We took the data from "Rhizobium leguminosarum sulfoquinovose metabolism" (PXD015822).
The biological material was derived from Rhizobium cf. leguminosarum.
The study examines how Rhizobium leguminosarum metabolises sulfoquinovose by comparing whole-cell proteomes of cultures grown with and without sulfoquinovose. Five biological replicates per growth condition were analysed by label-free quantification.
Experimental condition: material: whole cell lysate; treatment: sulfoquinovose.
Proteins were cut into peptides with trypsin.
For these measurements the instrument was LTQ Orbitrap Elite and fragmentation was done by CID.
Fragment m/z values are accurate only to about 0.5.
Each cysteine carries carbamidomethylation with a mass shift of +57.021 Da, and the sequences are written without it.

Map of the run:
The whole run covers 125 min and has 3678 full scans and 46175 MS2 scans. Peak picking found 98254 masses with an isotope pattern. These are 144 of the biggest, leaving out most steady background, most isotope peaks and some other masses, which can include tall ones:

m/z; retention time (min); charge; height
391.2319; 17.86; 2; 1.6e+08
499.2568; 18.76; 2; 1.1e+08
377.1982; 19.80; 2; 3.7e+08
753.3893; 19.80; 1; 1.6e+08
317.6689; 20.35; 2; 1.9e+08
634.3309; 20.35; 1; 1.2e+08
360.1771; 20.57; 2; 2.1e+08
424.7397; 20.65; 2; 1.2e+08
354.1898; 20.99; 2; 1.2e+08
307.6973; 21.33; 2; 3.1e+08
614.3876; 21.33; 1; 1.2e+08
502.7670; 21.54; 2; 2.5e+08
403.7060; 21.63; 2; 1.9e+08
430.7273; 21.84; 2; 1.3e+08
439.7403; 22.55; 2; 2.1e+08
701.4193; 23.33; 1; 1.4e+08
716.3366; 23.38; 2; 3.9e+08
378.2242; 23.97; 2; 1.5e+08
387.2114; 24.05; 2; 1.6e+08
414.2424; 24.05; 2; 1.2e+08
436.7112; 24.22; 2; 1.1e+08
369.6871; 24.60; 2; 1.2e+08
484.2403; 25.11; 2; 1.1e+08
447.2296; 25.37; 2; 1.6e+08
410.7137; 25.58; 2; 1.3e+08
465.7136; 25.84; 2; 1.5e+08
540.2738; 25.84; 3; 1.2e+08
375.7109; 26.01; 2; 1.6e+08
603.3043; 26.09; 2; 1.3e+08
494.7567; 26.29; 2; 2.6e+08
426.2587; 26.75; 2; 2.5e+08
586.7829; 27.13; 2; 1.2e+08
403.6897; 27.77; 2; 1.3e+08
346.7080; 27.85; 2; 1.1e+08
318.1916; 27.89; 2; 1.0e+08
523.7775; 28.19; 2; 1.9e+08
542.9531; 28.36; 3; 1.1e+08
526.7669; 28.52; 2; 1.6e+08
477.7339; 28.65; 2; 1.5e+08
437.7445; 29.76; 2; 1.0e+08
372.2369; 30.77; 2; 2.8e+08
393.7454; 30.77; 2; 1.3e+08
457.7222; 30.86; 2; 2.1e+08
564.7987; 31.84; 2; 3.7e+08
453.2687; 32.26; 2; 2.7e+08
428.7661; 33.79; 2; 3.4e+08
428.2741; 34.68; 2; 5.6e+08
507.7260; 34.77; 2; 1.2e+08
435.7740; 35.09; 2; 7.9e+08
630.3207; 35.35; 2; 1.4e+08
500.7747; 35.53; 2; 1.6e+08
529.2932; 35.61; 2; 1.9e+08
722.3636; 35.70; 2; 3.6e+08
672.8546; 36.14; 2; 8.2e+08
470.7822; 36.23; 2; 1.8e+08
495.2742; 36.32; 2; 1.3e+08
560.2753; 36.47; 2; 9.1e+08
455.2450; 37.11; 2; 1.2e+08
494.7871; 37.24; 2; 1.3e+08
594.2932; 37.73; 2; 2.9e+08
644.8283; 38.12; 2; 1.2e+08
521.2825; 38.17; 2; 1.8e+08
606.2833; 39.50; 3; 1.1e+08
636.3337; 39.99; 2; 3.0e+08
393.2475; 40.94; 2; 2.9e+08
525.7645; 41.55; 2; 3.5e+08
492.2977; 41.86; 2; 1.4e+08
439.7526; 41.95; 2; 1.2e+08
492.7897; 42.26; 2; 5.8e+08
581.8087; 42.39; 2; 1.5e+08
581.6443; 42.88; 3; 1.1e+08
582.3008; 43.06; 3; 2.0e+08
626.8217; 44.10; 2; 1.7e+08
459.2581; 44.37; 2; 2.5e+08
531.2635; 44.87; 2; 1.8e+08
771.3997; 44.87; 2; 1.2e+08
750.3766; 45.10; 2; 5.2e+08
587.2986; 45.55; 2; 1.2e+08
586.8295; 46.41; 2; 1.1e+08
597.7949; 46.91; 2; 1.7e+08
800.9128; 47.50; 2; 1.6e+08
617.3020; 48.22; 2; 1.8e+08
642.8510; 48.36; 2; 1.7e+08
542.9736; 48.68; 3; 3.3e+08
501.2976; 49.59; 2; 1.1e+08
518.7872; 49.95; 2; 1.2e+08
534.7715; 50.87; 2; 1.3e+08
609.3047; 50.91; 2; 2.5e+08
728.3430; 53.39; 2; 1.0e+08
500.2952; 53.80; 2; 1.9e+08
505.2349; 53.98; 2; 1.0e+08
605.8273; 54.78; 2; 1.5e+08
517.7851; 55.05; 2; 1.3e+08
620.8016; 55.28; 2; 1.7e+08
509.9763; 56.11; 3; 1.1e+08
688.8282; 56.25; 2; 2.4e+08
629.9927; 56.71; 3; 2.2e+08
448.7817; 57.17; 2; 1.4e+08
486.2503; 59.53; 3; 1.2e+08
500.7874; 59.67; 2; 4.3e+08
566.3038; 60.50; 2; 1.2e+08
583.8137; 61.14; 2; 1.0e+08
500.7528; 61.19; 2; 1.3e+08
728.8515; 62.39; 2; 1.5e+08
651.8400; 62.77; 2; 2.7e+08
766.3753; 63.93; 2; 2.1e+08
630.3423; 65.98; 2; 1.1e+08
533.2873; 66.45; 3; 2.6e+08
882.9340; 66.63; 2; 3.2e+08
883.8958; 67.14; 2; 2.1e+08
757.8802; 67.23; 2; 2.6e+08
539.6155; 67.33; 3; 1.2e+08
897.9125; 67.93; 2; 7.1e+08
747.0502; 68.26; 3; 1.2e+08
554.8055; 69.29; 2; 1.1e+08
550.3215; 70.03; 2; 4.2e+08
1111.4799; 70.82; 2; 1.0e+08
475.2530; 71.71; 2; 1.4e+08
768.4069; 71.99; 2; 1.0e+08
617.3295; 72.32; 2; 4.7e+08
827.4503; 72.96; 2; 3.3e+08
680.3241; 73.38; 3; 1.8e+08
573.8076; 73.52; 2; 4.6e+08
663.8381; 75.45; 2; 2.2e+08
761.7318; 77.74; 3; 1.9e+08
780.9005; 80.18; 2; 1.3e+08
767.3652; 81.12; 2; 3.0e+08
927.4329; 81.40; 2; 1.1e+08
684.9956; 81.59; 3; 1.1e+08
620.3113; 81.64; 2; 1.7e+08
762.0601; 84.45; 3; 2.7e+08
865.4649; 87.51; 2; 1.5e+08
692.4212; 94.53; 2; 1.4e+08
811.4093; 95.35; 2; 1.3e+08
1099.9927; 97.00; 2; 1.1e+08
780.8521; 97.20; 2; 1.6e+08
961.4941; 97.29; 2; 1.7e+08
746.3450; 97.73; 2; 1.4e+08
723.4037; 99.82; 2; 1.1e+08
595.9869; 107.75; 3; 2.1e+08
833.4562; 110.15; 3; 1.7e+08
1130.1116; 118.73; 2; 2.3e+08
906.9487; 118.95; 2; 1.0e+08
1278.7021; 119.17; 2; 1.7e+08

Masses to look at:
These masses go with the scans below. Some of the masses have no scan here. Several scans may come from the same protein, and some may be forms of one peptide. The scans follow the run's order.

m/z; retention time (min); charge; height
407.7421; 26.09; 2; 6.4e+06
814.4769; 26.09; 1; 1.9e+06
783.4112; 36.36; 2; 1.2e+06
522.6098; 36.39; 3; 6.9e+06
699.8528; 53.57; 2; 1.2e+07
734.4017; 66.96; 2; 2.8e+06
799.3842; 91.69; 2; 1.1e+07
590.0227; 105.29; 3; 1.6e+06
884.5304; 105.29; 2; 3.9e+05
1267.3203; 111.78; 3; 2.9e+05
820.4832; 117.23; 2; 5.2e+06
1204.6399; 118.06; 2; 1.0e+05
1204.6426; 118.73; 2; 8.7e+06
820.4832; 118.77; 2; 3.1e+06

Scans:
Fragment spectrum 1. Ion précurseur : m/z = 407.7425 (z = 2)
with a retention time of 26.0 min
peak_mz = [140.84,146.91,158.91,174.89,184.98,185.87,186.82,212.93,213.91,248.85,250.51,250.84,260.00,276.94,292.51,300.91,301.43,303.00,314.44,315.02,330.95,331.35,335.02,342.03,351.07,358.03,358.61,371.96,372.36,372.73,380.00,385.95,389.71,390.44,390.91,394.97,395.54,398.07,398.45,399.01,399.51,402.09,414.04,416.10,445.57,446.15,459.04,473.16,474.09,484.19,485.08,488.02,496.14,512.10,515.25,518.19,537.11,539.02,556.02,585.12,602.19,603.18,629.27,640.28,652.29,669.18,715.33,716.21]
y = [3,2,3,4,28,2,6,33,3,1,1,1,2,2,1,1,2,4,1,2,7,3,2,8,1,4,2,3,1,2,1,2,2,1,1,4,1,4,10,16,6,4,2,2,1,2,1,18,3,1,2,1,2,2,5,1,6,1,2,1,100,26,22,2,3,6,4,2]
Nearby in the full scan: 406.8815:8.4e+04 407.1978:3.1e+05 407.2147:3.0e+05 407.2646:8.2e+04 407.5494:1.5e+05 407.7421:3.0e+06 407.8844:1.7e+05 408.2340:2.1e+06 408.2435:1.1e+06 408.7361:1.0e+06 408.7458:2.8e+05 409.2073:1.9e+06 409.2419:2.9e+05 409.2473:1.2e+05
Proposed sequence: VLEGIQR
Confidence: 0.98
Runners-up: nothing close
Source protein: Catalase-peroxidase (katG, A0A7Y2R565, Rhizobium laguerreae)
Ion assignments: 602.19 -> y5 | 212.93 -> b2 | 184.98 -> a2 | 603.18 -> y5 M+1 | 473.16 -> y4 | 398.45 -> parent-18^2 | 342.03 -> b3 | 398.07 -> y3-18 | 715.33 -> y6 | 303.00 -> y2 | 174.89 -> y1 | 474.09 -> y4 M+1 | 416.10 -> y3 | 716.21 -> y6 M+1

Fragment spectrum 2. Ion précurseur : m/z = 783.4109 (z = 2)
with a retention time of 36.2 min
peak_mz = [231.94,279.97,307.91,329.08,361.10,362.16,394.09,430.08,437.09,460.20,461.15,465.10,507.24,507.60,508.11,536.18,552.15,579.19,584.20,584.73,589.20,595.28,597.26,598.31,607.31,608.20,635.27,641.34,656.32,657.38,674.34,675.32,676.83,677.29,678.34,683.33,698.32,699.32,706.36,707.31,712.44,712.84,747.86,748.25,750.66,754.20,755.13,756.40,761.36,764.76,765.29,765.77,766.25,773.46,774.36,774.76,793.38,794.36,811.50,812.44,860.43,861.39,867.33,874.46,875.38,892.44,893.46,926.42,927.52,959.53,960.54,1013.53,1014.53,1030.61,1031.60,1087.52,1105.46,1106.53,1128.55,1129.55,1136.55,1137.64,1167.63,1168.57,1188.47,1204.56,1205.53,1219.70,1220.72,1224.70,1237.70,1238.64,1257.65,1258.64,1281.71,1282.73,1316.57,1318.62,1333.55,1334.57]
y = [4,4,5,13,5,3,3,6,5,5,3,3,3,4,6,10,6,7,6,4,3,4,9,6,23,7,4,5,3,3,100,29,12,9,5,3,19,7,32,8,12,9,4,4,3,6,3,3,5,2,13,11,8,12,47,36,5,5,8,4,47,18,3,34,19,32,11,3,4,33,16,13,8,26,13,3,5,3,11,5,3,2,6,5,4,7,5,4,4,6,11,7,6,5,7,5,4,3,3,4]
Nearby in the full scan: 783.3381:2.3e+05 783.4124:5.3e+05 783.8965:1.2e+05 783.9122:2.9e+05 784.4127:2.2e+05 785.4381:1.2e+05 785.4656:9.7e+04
Proposed sequence: AAAAGGHAVSVPFTPGR
Confidence: 0.99
Runners-up: nothing close
Source protein: Catalase-peroxidase (katG, A0A7Y2R565, Rhizobium laguerreae)
Ion assignments: 674.34 -> y6 | 774.36 -> parent-18^2 | 860.43 -> y8 | 874.46 -> b11-18 | 959.53 -> y9 | 706.36 -> b9 | 892.44 -> b11 | 675.32 -> y6 M+1 | 1030.61 -> y10 | 607.31 -> b8 | 875.38 -> b11-18 M+1 | 861.39 -> y8 M+1 | 960.54 -> y9 M+1 | 329.08 -> y3 | 1013.53 -> y10-17 | 1031.60 -> y10 M+1 | 712.44 -> y15^2 | 676.83 -> y14^2 | 773.46 -> y7 | 1237.70 -> b14 | 893.46 -> b11 M+1 | 536.18 -> b7 | 1014.53 -> y10-17 M+1 | 707.31 -> b9 M+1 | 1238.64 -> b14 M+1 | 608.20 -> b8 M+1 | 1281.71 -> y13 | 1167.63 -> y11 | 1224.70 -> y12 | 641.34 -> y13^2 | 1282.73 -> y13 M+1 | 793.38 -> b10 | 1168.57 -> y11 M+1 | 747.86 -> y16^2 | 1219.70 -> b14-18 | 1220.72 -> b14-18 M+1 | 656.32 -> y6-18 | 1136.55 -> b13 | 756.40 -> y7-17 | 589.20 -> b8-18 | 1137.64 -> b13 M+1

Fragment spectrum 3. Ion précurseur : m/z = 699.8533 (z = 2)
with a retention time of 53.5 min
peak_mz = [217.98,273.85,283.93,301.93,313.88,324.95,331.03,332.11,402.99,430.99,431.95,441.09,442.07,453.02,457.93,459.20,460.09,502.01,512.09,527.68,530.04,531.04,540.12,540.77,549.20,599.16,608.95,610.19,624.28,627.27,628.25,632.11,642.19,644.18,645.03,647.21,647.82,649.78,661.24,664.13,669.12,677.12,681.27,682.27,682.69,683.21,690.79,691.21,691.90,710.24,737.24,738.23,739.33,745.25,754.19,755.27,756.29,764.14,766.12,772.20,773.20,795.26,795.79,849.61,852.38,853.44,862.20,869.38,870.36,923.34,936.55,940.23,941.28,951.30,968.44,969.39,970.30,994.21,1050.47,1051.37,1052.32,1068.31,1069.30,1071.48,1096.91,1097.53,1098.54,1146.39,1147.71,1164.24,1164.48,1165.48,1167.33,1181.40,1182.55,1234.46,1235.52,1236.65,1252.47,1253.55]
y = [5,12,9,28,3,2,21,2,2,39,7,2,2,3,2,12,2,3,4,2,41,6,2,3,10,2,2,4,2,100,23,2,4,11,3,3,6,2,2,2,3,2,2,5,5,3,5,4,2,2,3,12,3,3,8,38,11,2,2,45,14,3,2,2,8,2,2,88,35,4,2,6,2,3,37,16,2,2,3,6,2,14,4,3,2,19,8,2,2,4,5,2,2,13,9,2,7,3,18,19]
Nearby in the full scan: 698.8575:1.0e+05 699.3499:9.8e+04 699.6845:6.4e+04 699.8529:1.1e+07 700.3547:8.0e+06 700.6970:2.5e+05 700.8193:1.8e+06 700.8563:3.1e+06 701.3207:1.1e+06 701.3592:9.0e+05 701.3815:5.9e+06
Proposed sequence: DWEVNQPAQLAK
Confidence: 0.99
Runners-up: nothing close
Source protein: Catalase-peroxidase (katG, A0A7Y2R565, Rhizobium laguerreae)
Ion assignments: 627.27 -> y6 | 869.38 -> y8 | 772.20 -> b6 | 530.04 -> b4 | 430.99 -> b3 | 755.27 -> y7 | 968.44 -> y9 | 870.36 -> y8 M+1 | 301.93 -> b2 | 628.25 -> y6 M+1 | 331.03 -> y3 | 1097.53 -> y10 | 1252.47 -> b11 | 969.39 -> y9 M+1 | 773.20 -> b6 M+1 | 1068.31 -> b9 | 1181.40 -> b10 | 459.20 -> y4 | 738.23 -> y7-17 | 273.85 -> a2 | 756.29 -> y7 M+1 | 644.18 -> b5 | 549.20 -> y10^2 | 283.93 -> b2-18 | 1182.55 -> b10 M+1 | 1098.54 -> y10 M+1 | 852.38 -> y8-17 | 754.19 -> b6-18 | 431.95 -> b3 M+1 | 1235.52 -> b11-17 | 531.04 -> b4 M+1 | 1051.37 -> b9-17 | 940.23 -> b8 | 690.79 -> parent-18^2 | 217.98 -> y2 | 1164.48 -> b10-17 | 642.19 -> y11^2 | 923.34 -> b8-17 | 610.19 -> y6-17 | 1069.30 -> b9 M+1 | 512.09 -> b4-18 | 645.03 -> b5 M+1 | 1236.65 -> b11-17 M+1 | 739.33 -> y7-17 M+1 | 853.44 -> y8-17 M+1 | 442.07 -> y4-17 | 1165.48 -> b10-17 M+1 | 460.09 -> y4 M+1 | 402.99 -> a3 | 1052.32 -> b9-17 M+1 | 941.28 -> b8 M+1

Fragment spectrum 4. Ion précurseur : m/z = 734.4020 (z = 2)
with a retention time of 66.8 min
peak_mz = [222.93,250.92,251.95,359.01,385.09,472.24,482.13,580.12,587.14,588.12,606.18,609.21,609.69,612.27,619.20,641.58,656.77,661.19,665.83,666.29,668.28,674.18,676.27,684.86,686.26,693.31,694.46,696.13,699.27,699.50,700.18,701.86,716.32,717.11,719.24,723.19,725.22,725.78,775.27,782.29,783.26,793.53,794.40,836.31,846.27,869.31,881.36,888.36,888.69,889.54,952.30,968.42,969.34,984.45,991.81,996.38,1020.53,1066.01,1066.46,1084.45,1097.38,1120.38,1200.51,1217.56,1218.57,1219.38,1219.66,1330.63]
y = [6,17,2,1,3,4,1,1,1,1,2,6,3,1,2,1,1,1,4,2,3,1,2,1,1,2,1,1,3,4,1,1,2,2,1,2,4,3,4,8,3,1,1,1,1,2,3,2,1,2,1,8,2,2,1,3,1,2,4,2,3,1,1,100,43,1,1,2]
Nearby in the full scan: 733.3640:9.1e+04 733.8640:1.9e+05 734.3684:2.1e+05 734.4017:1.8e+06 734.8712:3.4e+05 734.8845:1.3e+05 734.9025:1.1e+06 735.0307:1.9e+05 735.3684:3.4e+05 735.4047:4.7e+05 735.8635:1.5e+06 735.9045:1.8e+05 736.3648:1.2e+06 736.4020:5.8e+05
Proposed sequence: HLPTMLTSDLALR
Confidence: 0.99
Runners-up: nothing close
Source protein: Catalase-peroxidase (katG, A0A7Y2R565, Rhizobium laguerreae)
Ion assignments: 1217.56 -> y11 | 1218.57 -> y11 M+1 | 250.92 -> b2 | 968.42 -> a9 | 222.93 -> a2 | 609.21 -> y11^2 | 725.22 -> parent-18^2 | 665.83 -> y12^2 | 472.24 -> y4 | 775.27 -> y7 | 881.36 -> b8 | 996.38 -> b9 | 1330.63 -> y12 | 888.36 -> y8

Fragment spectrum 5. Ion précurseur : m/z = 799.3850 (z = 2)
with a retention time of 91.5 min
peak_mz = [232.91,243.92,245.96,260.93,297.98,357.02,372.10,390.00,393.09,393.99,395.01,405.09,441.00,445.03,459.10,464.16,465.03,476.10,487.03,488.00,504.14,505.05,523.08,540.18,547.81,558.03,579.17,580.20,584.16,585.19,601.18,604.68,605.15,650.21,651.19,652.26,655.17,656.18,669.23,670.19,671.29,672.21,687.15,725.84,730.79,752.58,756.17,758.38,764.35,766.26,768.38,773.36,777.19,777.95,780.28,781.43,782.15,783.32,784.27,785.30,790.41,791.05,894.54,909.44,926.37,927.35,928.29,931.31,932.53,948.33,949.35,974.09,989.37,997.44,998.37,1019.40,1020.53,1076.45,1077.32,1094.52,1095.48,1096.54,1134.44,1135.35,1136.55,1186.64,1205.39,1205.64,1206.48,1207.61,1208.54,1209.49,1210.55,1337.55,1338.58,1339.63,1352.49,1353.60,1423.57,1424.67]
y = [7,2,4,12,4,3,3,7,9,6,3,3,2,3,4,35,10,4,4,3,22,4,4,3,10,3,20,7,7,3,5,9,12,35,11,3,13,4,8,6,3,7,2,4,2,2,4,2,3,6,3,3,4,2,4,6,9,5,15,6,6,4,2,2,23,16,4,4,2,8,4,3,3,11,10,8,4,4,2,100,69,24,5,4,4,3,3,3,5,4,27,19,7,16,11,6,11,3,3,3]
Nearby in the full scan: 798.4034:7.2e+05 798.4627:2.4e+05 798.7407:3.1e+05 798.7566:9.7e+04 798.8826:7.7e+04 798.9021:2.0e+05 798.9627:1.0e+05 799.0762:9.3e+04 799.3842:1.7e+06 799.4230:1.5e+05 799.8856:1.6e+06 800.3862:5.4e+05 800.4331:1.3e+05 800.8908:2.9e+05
Proposed sequence: FLENPAEFADAFAR
Confidence: 0.99
Runners-up: nothing close
Source protein: Catalase-peroxidase (katG, A0A7Y2R565, Rhizobium laguerreae)
Ion assignments: 1094.52 -> y10 | 1095.48 -> y10 M+1 | 650.21 -> y6 | 464.16 -> y4 | 1208.54 -> y11 | 926.37 -> y8 | 504.14 -> b4 | 579.17 -> y5 | 1209.49 -> y11 M+1 | 1337.55 -> y12 | 927.35 -> y8 M+1 | 784.27 -> b7-17 | 655.17 -> b6-17 | 260.93 -> b2 | 605.15 -> y11^2 | 651.19 -> y6 M+1 | 1338.58 -> y12 M+1 | 997.44 -> y9 | 1352.49 -> b12 | 547.81 -> y10^2 | 465.03 -> y4 M+1 | 393.09 -> y3 | 669.23 -> y12^2 | 948.33 -> b8 | 1019.40 -> b9 | 580.20 -> y5 M+1 | 584.16 -> b5-17 | 672.21 -> b6 | 785.30 -> b7-17 M+1 | 601.18 -> b5 | 1134.44 -> b10 | 931.31 -> b8-17 | 487.03 -> b4-17 | 505.05 -> b4 M+1 | 949.35 -> b8 M+1 | 780.28 -> y7-17 | 1135.35 -> b10 M+1 | 656.18 -> b6-17 M+1 | 476.10 -> a4 | 1076.45 -> y10-18 | 1020.53 -> b9 M+1 | 585.19 -> b5-17 M+1 | 1353.60 -> b12 M+1 | 1205.39 -> b11 | 372.10 -> b3-18 | 1423.57 -> b13

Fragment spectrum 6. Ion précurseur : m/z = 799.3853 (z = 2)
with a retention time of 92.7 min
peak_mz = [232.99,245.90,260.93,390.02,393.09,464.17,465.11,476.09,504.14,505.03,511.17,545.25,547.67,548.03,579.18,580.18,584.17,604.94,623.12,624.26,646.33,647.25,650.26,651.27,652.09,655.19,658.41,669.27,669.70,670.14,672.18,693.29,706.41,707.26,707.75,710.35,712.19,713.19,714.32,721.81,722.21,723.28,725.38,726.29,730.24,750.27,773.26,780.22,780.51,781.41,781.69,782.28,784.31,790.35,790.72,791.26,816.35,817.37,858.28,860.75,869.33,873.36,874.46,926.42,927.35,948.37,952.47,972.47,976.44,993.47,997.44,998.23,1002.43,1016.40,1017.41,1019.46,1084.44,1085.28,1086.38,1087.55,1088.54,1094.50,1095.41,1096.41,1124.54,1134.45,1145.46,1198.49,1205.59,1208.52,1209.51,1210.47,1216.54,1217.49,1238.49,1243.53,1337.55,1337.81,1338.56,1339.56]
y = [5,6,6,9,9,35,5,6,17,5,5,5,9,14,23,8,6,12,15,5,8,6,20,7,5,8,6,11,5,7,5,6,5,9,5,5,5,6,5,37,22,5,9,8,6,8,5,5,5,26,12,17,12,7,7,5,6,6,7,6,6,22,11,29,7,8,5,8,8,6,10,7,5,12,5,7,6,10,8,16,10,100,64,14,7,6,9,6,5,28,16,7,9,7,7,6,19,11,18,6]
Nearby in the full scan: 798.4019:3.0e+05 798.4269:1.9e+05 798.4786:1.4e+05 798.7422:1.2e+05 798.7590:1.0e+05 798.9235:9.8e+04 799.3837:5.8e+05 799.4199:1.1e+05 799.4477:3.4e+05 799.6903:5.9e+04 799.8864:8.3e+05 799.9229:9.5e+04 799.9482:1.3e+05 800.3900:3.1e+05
Same precursor as scan 5. Recurring here: scan 5's y8, y9, y10, y10^2, y11, y11^2, y12 and y12^2.
Proposed sequence: FLENPAEFADAFAR
Confidence: 0.99
Runners-up: nothing close
Source protein: Catalase-peroxidase (katG, A0A7Y2R565, Rhizobium laguerreae)
Ion assignments: 1094.50 -> y10 | 1095.41 -> y10 M+1 | 464.17 -> y4 | 926.42 -> y8 | 1208.52 -> y11 | 579.18 -> y5 | 650.26 -> y6 | 1337.55 -> y12 | 504.14 -> b4 | 1209.51 -> y11 M+1 | 784.31 -> b7-17 | 604.94 -> y11^2 | 669.27 -> y12^2 | 997.44 -> y9 | 393.09 -> y3 | 390.02 -> b3 | 547.67 -> y10^2 | 655.19 -> b6-17 | 580.18 -> y5 M+1 | 948.37 -> b8 | 651.27 -> y6 M+1 | 927.35 -> y8 M+1 | 790.35 -> parent-18^2 | 1019.46 -> b9 | 1134.45 -> b10 | 584.17 -> b5-17 | 1002.43 -> b9-17 | 672.18 -> b6 | 465.11 -> y4 M+1 | 505.03 -> b4 M+1 | 1205.59 -> b11

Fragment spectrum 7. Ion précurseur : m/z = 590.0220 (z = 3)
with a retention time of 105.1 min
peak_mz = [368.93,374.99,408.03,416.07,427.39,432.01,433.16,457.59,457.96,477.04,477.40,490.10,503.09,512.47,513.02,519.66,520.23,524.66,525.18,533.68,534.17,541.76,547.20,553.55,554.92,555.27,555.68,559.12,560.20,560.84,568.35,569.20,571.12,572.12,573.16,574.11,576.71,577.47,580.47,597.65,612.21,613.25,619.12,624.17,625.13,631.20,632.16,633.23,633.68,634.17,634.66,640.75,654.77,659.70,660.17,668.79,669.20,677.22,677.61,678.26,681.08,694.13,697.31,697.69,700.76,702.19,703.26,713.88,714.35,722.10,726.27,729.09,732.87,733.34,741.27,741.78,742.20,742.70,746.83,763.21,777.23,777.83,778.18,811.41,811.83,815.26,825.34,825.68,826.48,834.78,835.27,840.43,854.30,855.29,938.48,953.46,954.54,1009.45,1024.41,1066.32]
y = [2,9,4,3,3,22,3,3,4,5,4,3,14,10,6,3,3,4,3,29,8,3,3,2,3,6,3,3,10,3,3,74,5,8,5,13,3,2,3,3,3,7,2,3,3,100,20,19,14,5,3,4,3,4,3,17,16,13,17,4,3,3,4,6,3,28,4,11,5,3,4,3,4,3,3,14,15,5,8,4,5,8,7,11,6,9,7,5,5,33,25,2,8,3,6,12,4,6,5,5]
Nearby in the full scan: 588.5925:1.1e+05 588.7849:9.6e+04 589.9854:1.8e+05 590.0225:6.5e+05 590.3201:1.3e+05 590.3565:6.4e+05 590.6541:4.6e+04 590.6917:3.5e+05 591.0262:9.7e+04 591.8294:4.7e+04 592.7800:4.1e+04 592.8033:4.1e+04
Proposed sequence: KISLADLIVLAGAAGVEK
Confidence: 0.99
Runners-up: nothing close
Source protein: Catalase-peroxidase (katG, A0A7Y2R565, Rhizobium laguerreae)
Ion assignments: 631.20 -> y7 | 569.20 -> b11^2 | 533.68 -> b10^2 | 702.19 -> y8 | 432.01 -> y4 | 632.16 -> y7 M+1 | 668.79 -> b14^2 | 503.09 -> y5 | 633.68 -> b13^2 | 574.11 -> y6 | 953.46 -> b9 | 811.41 -> b17^2 or y17-18^2 | 560.20 -> b11-18^2 | 815.26 -> y9 | 374.99 -> y3 | 854.30 -> b8 | 954.54 -> b9 M+1 | 703.26 -> y8 M+1 | 433.16 -> y4 M+1 | 741.27 -> b7 | 855.29 -> b8 M+1

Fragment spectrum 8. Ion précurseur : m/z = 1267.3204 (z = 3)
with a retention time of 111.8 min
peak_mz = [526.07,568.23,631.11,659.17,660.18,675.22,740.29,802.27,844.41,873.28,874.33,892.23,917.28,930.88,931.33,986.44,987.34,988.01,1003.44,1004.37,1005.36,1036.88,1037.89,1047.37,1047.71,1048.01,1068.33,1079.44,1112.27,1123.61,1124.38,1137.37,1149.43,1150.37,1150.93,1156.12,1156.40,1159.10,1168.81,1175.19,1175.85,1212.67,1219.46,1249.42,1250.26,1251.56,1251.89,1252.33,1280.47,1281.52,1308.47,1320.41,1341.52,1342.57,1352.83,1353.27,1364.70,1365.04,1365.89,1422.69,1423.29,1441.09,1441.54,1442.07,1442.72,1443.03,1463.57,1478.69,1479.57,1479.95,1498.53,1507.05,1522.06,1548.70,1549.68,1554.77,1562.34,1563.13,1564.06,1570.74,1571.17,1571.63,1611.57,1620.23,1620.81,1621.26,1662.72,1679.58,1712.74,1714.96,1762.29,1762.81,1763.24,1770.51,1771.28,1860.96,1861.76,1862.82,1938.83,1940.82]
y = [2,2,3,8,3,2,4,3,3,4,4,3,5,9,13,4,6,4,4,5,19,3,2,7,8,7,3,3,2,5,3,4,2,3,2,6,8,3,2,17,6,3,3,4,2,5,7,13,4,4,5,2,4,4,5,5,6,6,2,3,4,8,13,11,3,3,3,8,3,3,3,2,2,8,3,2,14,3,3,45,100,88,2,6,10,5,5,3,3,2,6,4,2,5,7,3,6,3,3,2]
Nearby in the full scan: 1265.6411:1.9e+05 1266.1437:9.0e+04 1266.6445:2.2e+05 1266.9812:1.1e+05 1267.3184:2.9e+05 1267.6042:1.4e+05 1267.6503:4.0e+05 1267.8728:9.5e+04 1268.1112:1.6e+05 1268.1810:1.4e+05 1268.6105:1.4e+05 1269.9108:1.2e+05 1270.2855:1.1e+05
Proposed sequence: YLGPEVPAEDLIWQDVIPAVDHPLVDDKDIADLK with an M+1 precursor
Confidence: 0.99
Runners-up: nothing close
Source protein: Catalase-peroxidase (katG, A0A7Y2R565, Rhizobium laguerreae)
Ion assignments: 1571.17 -> y28^2 | 1175.19 -> y32^3 | 931.33 -> y17^2 | 1441.54 -> b26^2 | 1620.81 -> b29^2 or y29^2 | 1478.69 -> y13 | 1156.40 -> y31^3 or a11 | 1251.89 -> y22^2 | 1364.70 -> y24^2 | 1770.51 -> b32^2 | 1479.57 -> y13 M+1 | 1860.96 -> y17

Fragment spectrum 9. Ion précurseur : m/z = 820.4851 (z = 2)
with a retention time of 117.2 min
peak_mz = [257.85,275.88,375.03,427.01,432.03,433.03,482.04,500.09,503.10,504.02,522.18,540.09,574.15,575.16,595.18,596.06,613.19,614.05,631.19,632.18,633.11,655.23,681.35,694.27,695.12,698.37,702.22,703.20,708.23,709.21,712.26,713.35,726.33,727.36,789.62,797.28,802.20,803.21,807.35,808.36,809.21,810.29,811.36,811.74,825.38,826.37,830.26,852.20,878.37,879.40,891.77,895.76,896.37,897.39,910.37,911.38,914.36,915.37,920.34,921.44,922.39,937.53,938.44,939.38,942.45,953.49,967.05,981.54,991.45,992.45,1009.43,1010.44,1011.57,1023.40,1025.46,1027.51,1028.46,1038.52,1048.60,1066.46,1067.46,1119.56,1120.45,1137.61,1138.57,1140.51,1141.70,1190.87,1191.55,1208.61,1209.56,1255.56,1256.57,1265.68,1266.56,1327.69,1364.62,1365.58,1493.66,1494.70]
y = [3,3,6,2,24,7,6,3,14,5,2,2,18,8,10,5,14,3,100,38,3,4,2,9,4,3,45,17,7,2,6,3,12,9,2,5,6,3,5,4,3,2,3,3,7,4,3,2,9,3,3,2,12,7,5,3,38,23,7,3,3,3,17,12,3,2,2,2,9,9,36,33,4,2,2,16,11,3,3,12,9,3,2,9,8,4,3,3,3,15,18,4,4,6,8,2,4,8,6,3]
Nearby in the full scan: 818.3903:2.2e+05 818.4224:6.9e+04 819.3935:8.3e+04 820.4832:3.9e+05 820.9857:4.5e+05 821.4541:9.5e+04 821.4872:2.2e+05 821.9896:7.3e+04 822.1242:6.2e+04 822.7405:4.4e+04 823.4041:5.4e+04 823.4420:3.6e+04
Against scan 7, the neutral mass is about 128.09 Da lighter. Recurring here: that scan's y3, y4, y5, y6, y7 and y8. Shifted by that mass: that scan's b7 to 613.19 (b6 here), b8 to 726.33 (b7 here), b9 to 825.38 (b8 here).
Proposed sequence: ISLADLIVLAGAAGVEK
Confidence: 0.99
Runners-up: nothing close
Source protein: Catalase-peroxidase (katG, A0A7Y2R565, Rhizobium laguerreae)
Ion assignments: 631.19 -> y7 | 702.22 -> y8 | 914.36 -> y10 | 632.18 -> y7 M+1 | 1009.43 -> b10 | 432.03 -> y4 | 915.37 -> y10 M+1 | 574.15 -> y6 | 703.20 -> y8 M+1 | 938.44 -> b9 | 1027.51 -> y11 | 1208.61 -> b13 | 503.10 -> y5 | 613.19 -> b6 | 939.38 -> b9 M+1 | 896.37 -> y10-18 | 1066.46 -> b11 | 726.33 -> b7 | 1028.46 -> y11 M+1 | 595.18 -> b6-18 | 991.45 -> b10-18 | 1067.46 -> b11 M+1 | 1137.61 -> b12 | 575.16 -> y6 M+1 | 1138.57 -> b12 M+1 | 433.03 -> y4 M+1 | 825.38 -> b8 | 920.34 -> b9-18 | 708.23 -> b7-18 | 1265.68 -> b14 | 1493.66 -> b16 | 375.03 -> y3 | 482.04 -> b5-18 | 807.35 -> b8-18 | 504.02 -> y5 M+1 | 596.06 -> b6-18 M+1 | 1364.62 -> b15 | 1140.51 -> y12 | 826.37 -> b8 M+1 | 1255.56 -> y13 | 1494.70 -> b16 M+1 | 500.09 -> b5 | 275.88 -> y2 | 698.37 -> a7 | 1038.52 -> a11 | 1141.70 -> y12 M+1 | 921.44 -> b9-18 M+1 | 614.05 -> b6 M+1 | 811.36 -> parent-18^2 | 1119.56 -> b12-18 | 709.21 -> b7-18 M+1 | 1120.45 -> b12-18 M+1

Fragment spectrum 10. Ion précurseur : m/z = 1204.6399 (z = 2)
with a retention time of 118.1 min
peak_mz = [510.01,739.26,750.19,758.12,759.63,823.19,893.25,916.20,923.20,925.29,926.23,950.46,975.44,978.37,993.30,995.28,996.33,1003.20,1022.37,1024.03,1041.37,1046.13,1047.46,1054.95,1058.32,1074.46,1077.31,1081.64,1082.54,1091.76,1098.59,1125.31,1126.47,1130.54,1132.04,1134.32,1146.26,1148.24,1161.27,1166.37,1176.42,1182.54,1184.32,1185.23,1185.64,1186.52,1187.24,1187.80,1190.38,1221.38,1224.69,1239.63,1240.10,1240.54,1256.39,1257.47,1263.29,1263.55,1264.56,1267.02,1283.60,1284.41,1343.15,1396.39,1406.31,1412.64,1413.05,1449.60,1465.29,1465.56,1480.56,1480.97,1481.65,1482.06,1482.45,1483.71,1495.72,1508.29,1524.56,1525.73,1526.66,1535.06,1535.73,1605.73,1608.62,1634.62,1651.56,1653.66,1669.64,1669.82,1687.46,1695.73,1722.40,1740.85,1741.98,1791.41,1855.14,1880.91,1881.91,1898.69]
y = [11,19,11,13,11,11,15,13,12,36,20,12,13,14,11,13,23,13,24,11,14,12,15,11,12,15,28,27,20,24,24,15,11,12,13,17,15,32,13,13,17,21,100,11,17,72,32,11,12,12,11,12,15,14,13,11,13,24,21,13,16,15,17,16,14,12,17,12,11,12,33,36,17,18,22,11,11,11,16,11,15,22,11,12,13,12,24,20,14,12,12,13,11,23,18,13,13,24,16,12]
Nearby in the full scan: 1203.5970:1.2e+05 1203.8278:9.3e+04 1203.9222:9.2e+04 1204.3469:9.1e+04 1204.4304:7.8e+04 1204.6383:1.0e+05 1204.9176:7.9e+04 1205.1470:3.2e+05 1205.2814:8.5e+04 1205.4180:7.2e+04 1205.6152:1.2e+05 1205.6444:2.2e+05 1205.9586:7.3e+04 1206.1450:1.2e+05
Proposed sequence: VLATGLTVQELVSTAWASASTFR
Confidence: 0.99
Runners-up: nothing close
Source protein: Catalase-peroxidase (katG, A0A7Y2R565, Rhizobium laguerreae)
Ion assignments: 1184.32 -> y11 | 925.29 -> y8 | 1880.91 -> b19-18 | 1098.59 -> y21^2 | 1740.85 -> b17 | 996.33 -> y9 | 1653.66 -> y15 | 926.23 -> y8 M+1 | 739.26 -> y7 | 1741.98 -> b17 M+1 | 1283.60 -> y12 | 1881.91 -> b19-18 M+1 | 1284.41 -> y12 M+1 | 978.37 -> y9-18 | 1166.37 -> y11-18 | 1412.64 -> b14 | 1669.82 -> b16 | 1483.71 -> b15 | 510.01 -> y4 | 1185.23 -> y11 M+1 | 1224.69 -> b12

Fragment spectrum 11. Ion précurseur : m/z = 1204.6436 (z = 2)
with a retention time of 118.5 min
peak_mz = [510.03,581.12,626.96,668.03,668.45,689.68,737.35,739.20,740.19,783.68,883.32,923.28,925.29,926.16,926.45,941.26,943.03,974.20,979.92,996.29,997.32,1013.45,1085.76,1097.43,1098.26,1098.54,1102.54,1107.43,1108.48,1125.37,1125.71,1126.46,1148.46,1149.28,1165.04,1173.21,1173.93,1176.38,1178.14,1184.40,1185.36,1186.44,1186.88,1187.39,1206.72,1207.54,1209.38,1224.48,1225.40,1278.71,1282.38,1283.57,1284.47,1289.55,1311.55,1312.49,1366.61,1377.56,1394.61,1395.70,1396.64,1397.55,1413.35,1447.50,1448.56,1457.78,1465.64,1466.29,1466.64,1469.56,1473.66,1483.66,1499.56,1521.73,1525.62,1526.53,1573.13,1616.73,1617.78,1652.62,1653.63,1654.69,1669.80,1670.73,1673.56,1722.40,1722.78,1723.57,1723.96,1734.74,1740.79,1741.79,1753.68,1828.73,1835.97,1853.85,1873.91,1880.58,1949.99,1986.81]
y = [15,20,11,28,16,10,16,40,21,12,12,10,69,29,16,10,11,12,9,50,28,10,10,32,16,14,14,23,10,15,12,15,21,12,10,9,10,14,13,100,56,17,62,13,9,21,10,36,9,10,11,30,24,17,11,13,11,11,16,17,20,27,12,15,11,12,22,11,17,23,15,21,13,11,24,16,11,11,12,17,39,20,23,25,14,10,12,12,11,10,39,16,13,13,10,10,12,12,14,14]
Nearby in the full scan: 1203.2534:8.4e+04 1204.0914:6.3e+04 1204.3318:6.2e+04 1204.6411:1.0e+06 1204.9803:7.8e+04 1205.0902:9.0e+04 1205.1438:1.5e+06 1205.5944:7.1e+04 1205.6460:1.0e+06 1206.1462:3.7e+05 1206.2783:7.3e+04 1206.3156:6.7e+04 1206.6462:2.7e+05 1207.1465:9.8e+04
The same precursor as scan 10 and at about the same time. Recurring here: that scan's b17, y4, y7, y8, y9, y11, y12 and y15.
Proposed sequence: VLATGLTVQELVSTAWASASTFR
Confidence: 0.99
Runners-up: nothing close
Source protein: Catalase-peroxidase (katG, A0A7Y2R565, Rhizobium laguerreae)
Ion assignments: 1184.40 -> y11 | 925.29 -> y8 | 1185.36 -> y11 M+1 | 996.29 -> y9 | 739.20 -> y7 | 1653.63 -> y15 | 1740.79 -> b17 | 1224.48 -> b12 | 1097.43 -> y10 | 1283.57 -> y12 | 926.16 -> y8 M+1 | 997.32 -> y9 M+1 | 668.03 -> y6 | 1670.73 -> b16 M+1 | 1525.62 -> y14 | 1284.47 -> y12 M+1 | 1107.43 -> b11-18 | 1669.80 -> b16 | 1465.64 -> b15-18 | 1207.54 -> b12-17 | 1483.66 -> b15 | 740.19 -> y7 M+1 | 581.12 -> y5 | 1396.64 -> y13 | 1654.69 -> y15 M+1 | 1395.70 -> b14-17 | 737.35 -> b8-18 | 1098.26 -> y10 M+1 | 1741.79 -> b17 M+1 | 1394.61 -> b14-18 | 1526.53 -> y14 M+1 | 510.03 -> y4 | 883.32 -> b9 | 1722.78 -> b17-18 | 1311.55 -> b13 | 1734.74 -> y16-18 | 1853.85 -> y17 | 1225.40 -> b12 M+1

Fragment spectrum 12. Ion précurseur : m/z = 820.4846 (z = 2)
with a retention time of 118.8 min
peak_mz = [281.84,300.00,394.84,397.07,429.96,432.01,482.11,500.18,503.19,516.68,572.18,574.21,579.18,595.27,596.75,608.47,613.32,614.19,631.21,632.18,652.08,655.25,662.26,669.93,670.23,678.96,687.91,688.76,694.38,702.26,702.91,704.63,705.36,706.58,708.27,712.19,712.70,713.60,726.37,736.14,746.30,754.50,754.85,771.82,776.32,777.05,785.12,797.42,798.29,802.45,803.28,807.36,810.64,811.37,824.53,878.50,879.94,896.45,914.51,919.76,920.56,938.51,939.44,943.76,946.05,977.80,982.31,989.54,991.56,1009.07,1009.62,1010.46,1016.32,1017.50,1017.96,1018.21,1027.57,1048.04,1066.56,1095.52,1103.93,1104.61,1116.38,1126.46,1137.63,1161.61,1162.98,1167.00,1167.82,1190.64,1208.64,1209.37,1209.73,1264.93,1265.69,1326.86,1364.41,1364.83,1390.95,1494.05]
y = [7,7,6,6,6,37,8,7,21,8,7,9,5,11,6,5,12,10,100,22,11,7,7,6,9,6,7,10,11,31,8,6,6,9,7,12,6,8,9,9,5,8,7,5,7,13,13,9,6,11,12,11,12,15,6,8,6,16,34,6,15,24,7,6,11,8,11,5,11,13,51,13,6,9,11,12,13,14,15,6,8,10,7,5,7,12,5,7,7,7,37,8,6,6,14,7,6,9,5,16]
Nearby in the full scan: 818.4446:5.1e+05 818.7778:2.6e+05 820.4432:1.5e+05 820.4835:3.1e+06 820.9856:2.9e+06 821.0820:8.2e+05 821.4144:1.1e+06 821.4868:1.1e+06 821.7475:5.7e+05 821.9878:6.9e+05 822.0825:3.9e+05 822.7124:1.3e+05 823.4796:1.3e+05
The same precursor as scan 9, but 2 min later. Shared peaks include scan 9's b15, y4, y5, y6, y7, y8, y10 and y11.
Proposed sequence: ISLADLIVLAGAAGVEK
Confidence: 0.99
Runners-up: nothing close
Source protein: Catalase-peroxidase (katG, A0A7Y2R565, Rhizobium laguerreae)
Ion assignments: 631.21 -> y7 | 1009.62 -> b10 | 432.01 -> y4 | 1208.64 -> b13 | 914.51 -> y10 | 702.26 -> y8 | 938.51 -> b9 | 632.18 -> y7 M+1 | 503.19 -> y5 | 896.45 -> y10-18 | 811.37 -> parent-18^2 | 920.56 -> b9-18 | 1066.56 -> b11 | 1265.69 -> b14 | 1010.46 -> b10 M+1 | 1027.57 -> y11 | 613.32 -> b6 | 595.27 -> b6-18 | 991.56 -> b10-18 | 807.36 -> b8-18 | 726.37 -> b7 | 574.21 -> y6 | 1364.83 -> b15 | 797.42 -> y9-18 or a8 | 482.11 -> b5-18 | 1190.64 -> b13-18 | 1137.63 -> b12 | 939.44 -> b9 M+1 | 500.18 -> b5 | 708.27 -> b7-18

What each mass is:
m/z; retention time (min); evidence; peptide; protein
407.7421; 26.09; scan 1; VLEGIQR; katG
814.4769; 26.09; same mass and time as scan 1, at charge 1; VLEGIQR; katG
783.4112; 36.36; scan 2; AAAAGGHAVSVPFTPGR; katG
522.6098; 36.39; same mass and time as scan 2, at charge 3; AAAAGGHAVSVPFTPGR; katG
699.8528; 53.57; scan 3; DWEVNQPAQLAK; katG
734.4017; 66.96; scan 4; HLPTMLTSDLALR; katG
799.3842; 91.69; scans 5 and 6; FLENPAEFADAFAR; katG
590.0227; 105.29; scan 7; KISLADLIVLAGAAGVEK; katG
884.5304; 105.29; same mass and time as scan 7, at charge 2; KISLADLIVLAGAAGVEK; katG
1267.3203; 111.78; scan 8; YLGPEVPAEDLIWQDVIPAVDHPLVDDKDIADLK with an M+1 precursor; katG
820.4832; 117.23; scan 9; ISLADLIVLAGAAGVEK; katG
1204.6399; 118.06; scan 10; VLATGLTVQELVSTAWASASTFR; katG
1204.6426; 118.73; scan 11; VLATGLTVQELVSTAWASASTFR; katG
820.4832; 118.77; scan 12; ISLADLIVLAGAAGVEK; katG

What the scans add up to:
- Scans 1, 2, 3, 4, 5, 6, 7, 8, 9, 10, 11 and 12: 9 peptides of Catalase-peroxidase (katG, A0A7Y2R565, Rhizobium laguerreae). These scans cover residues 361-373, 385-398, 414-447, 450-472, 492-503, 507-513 and 524-558 of its 726 residues.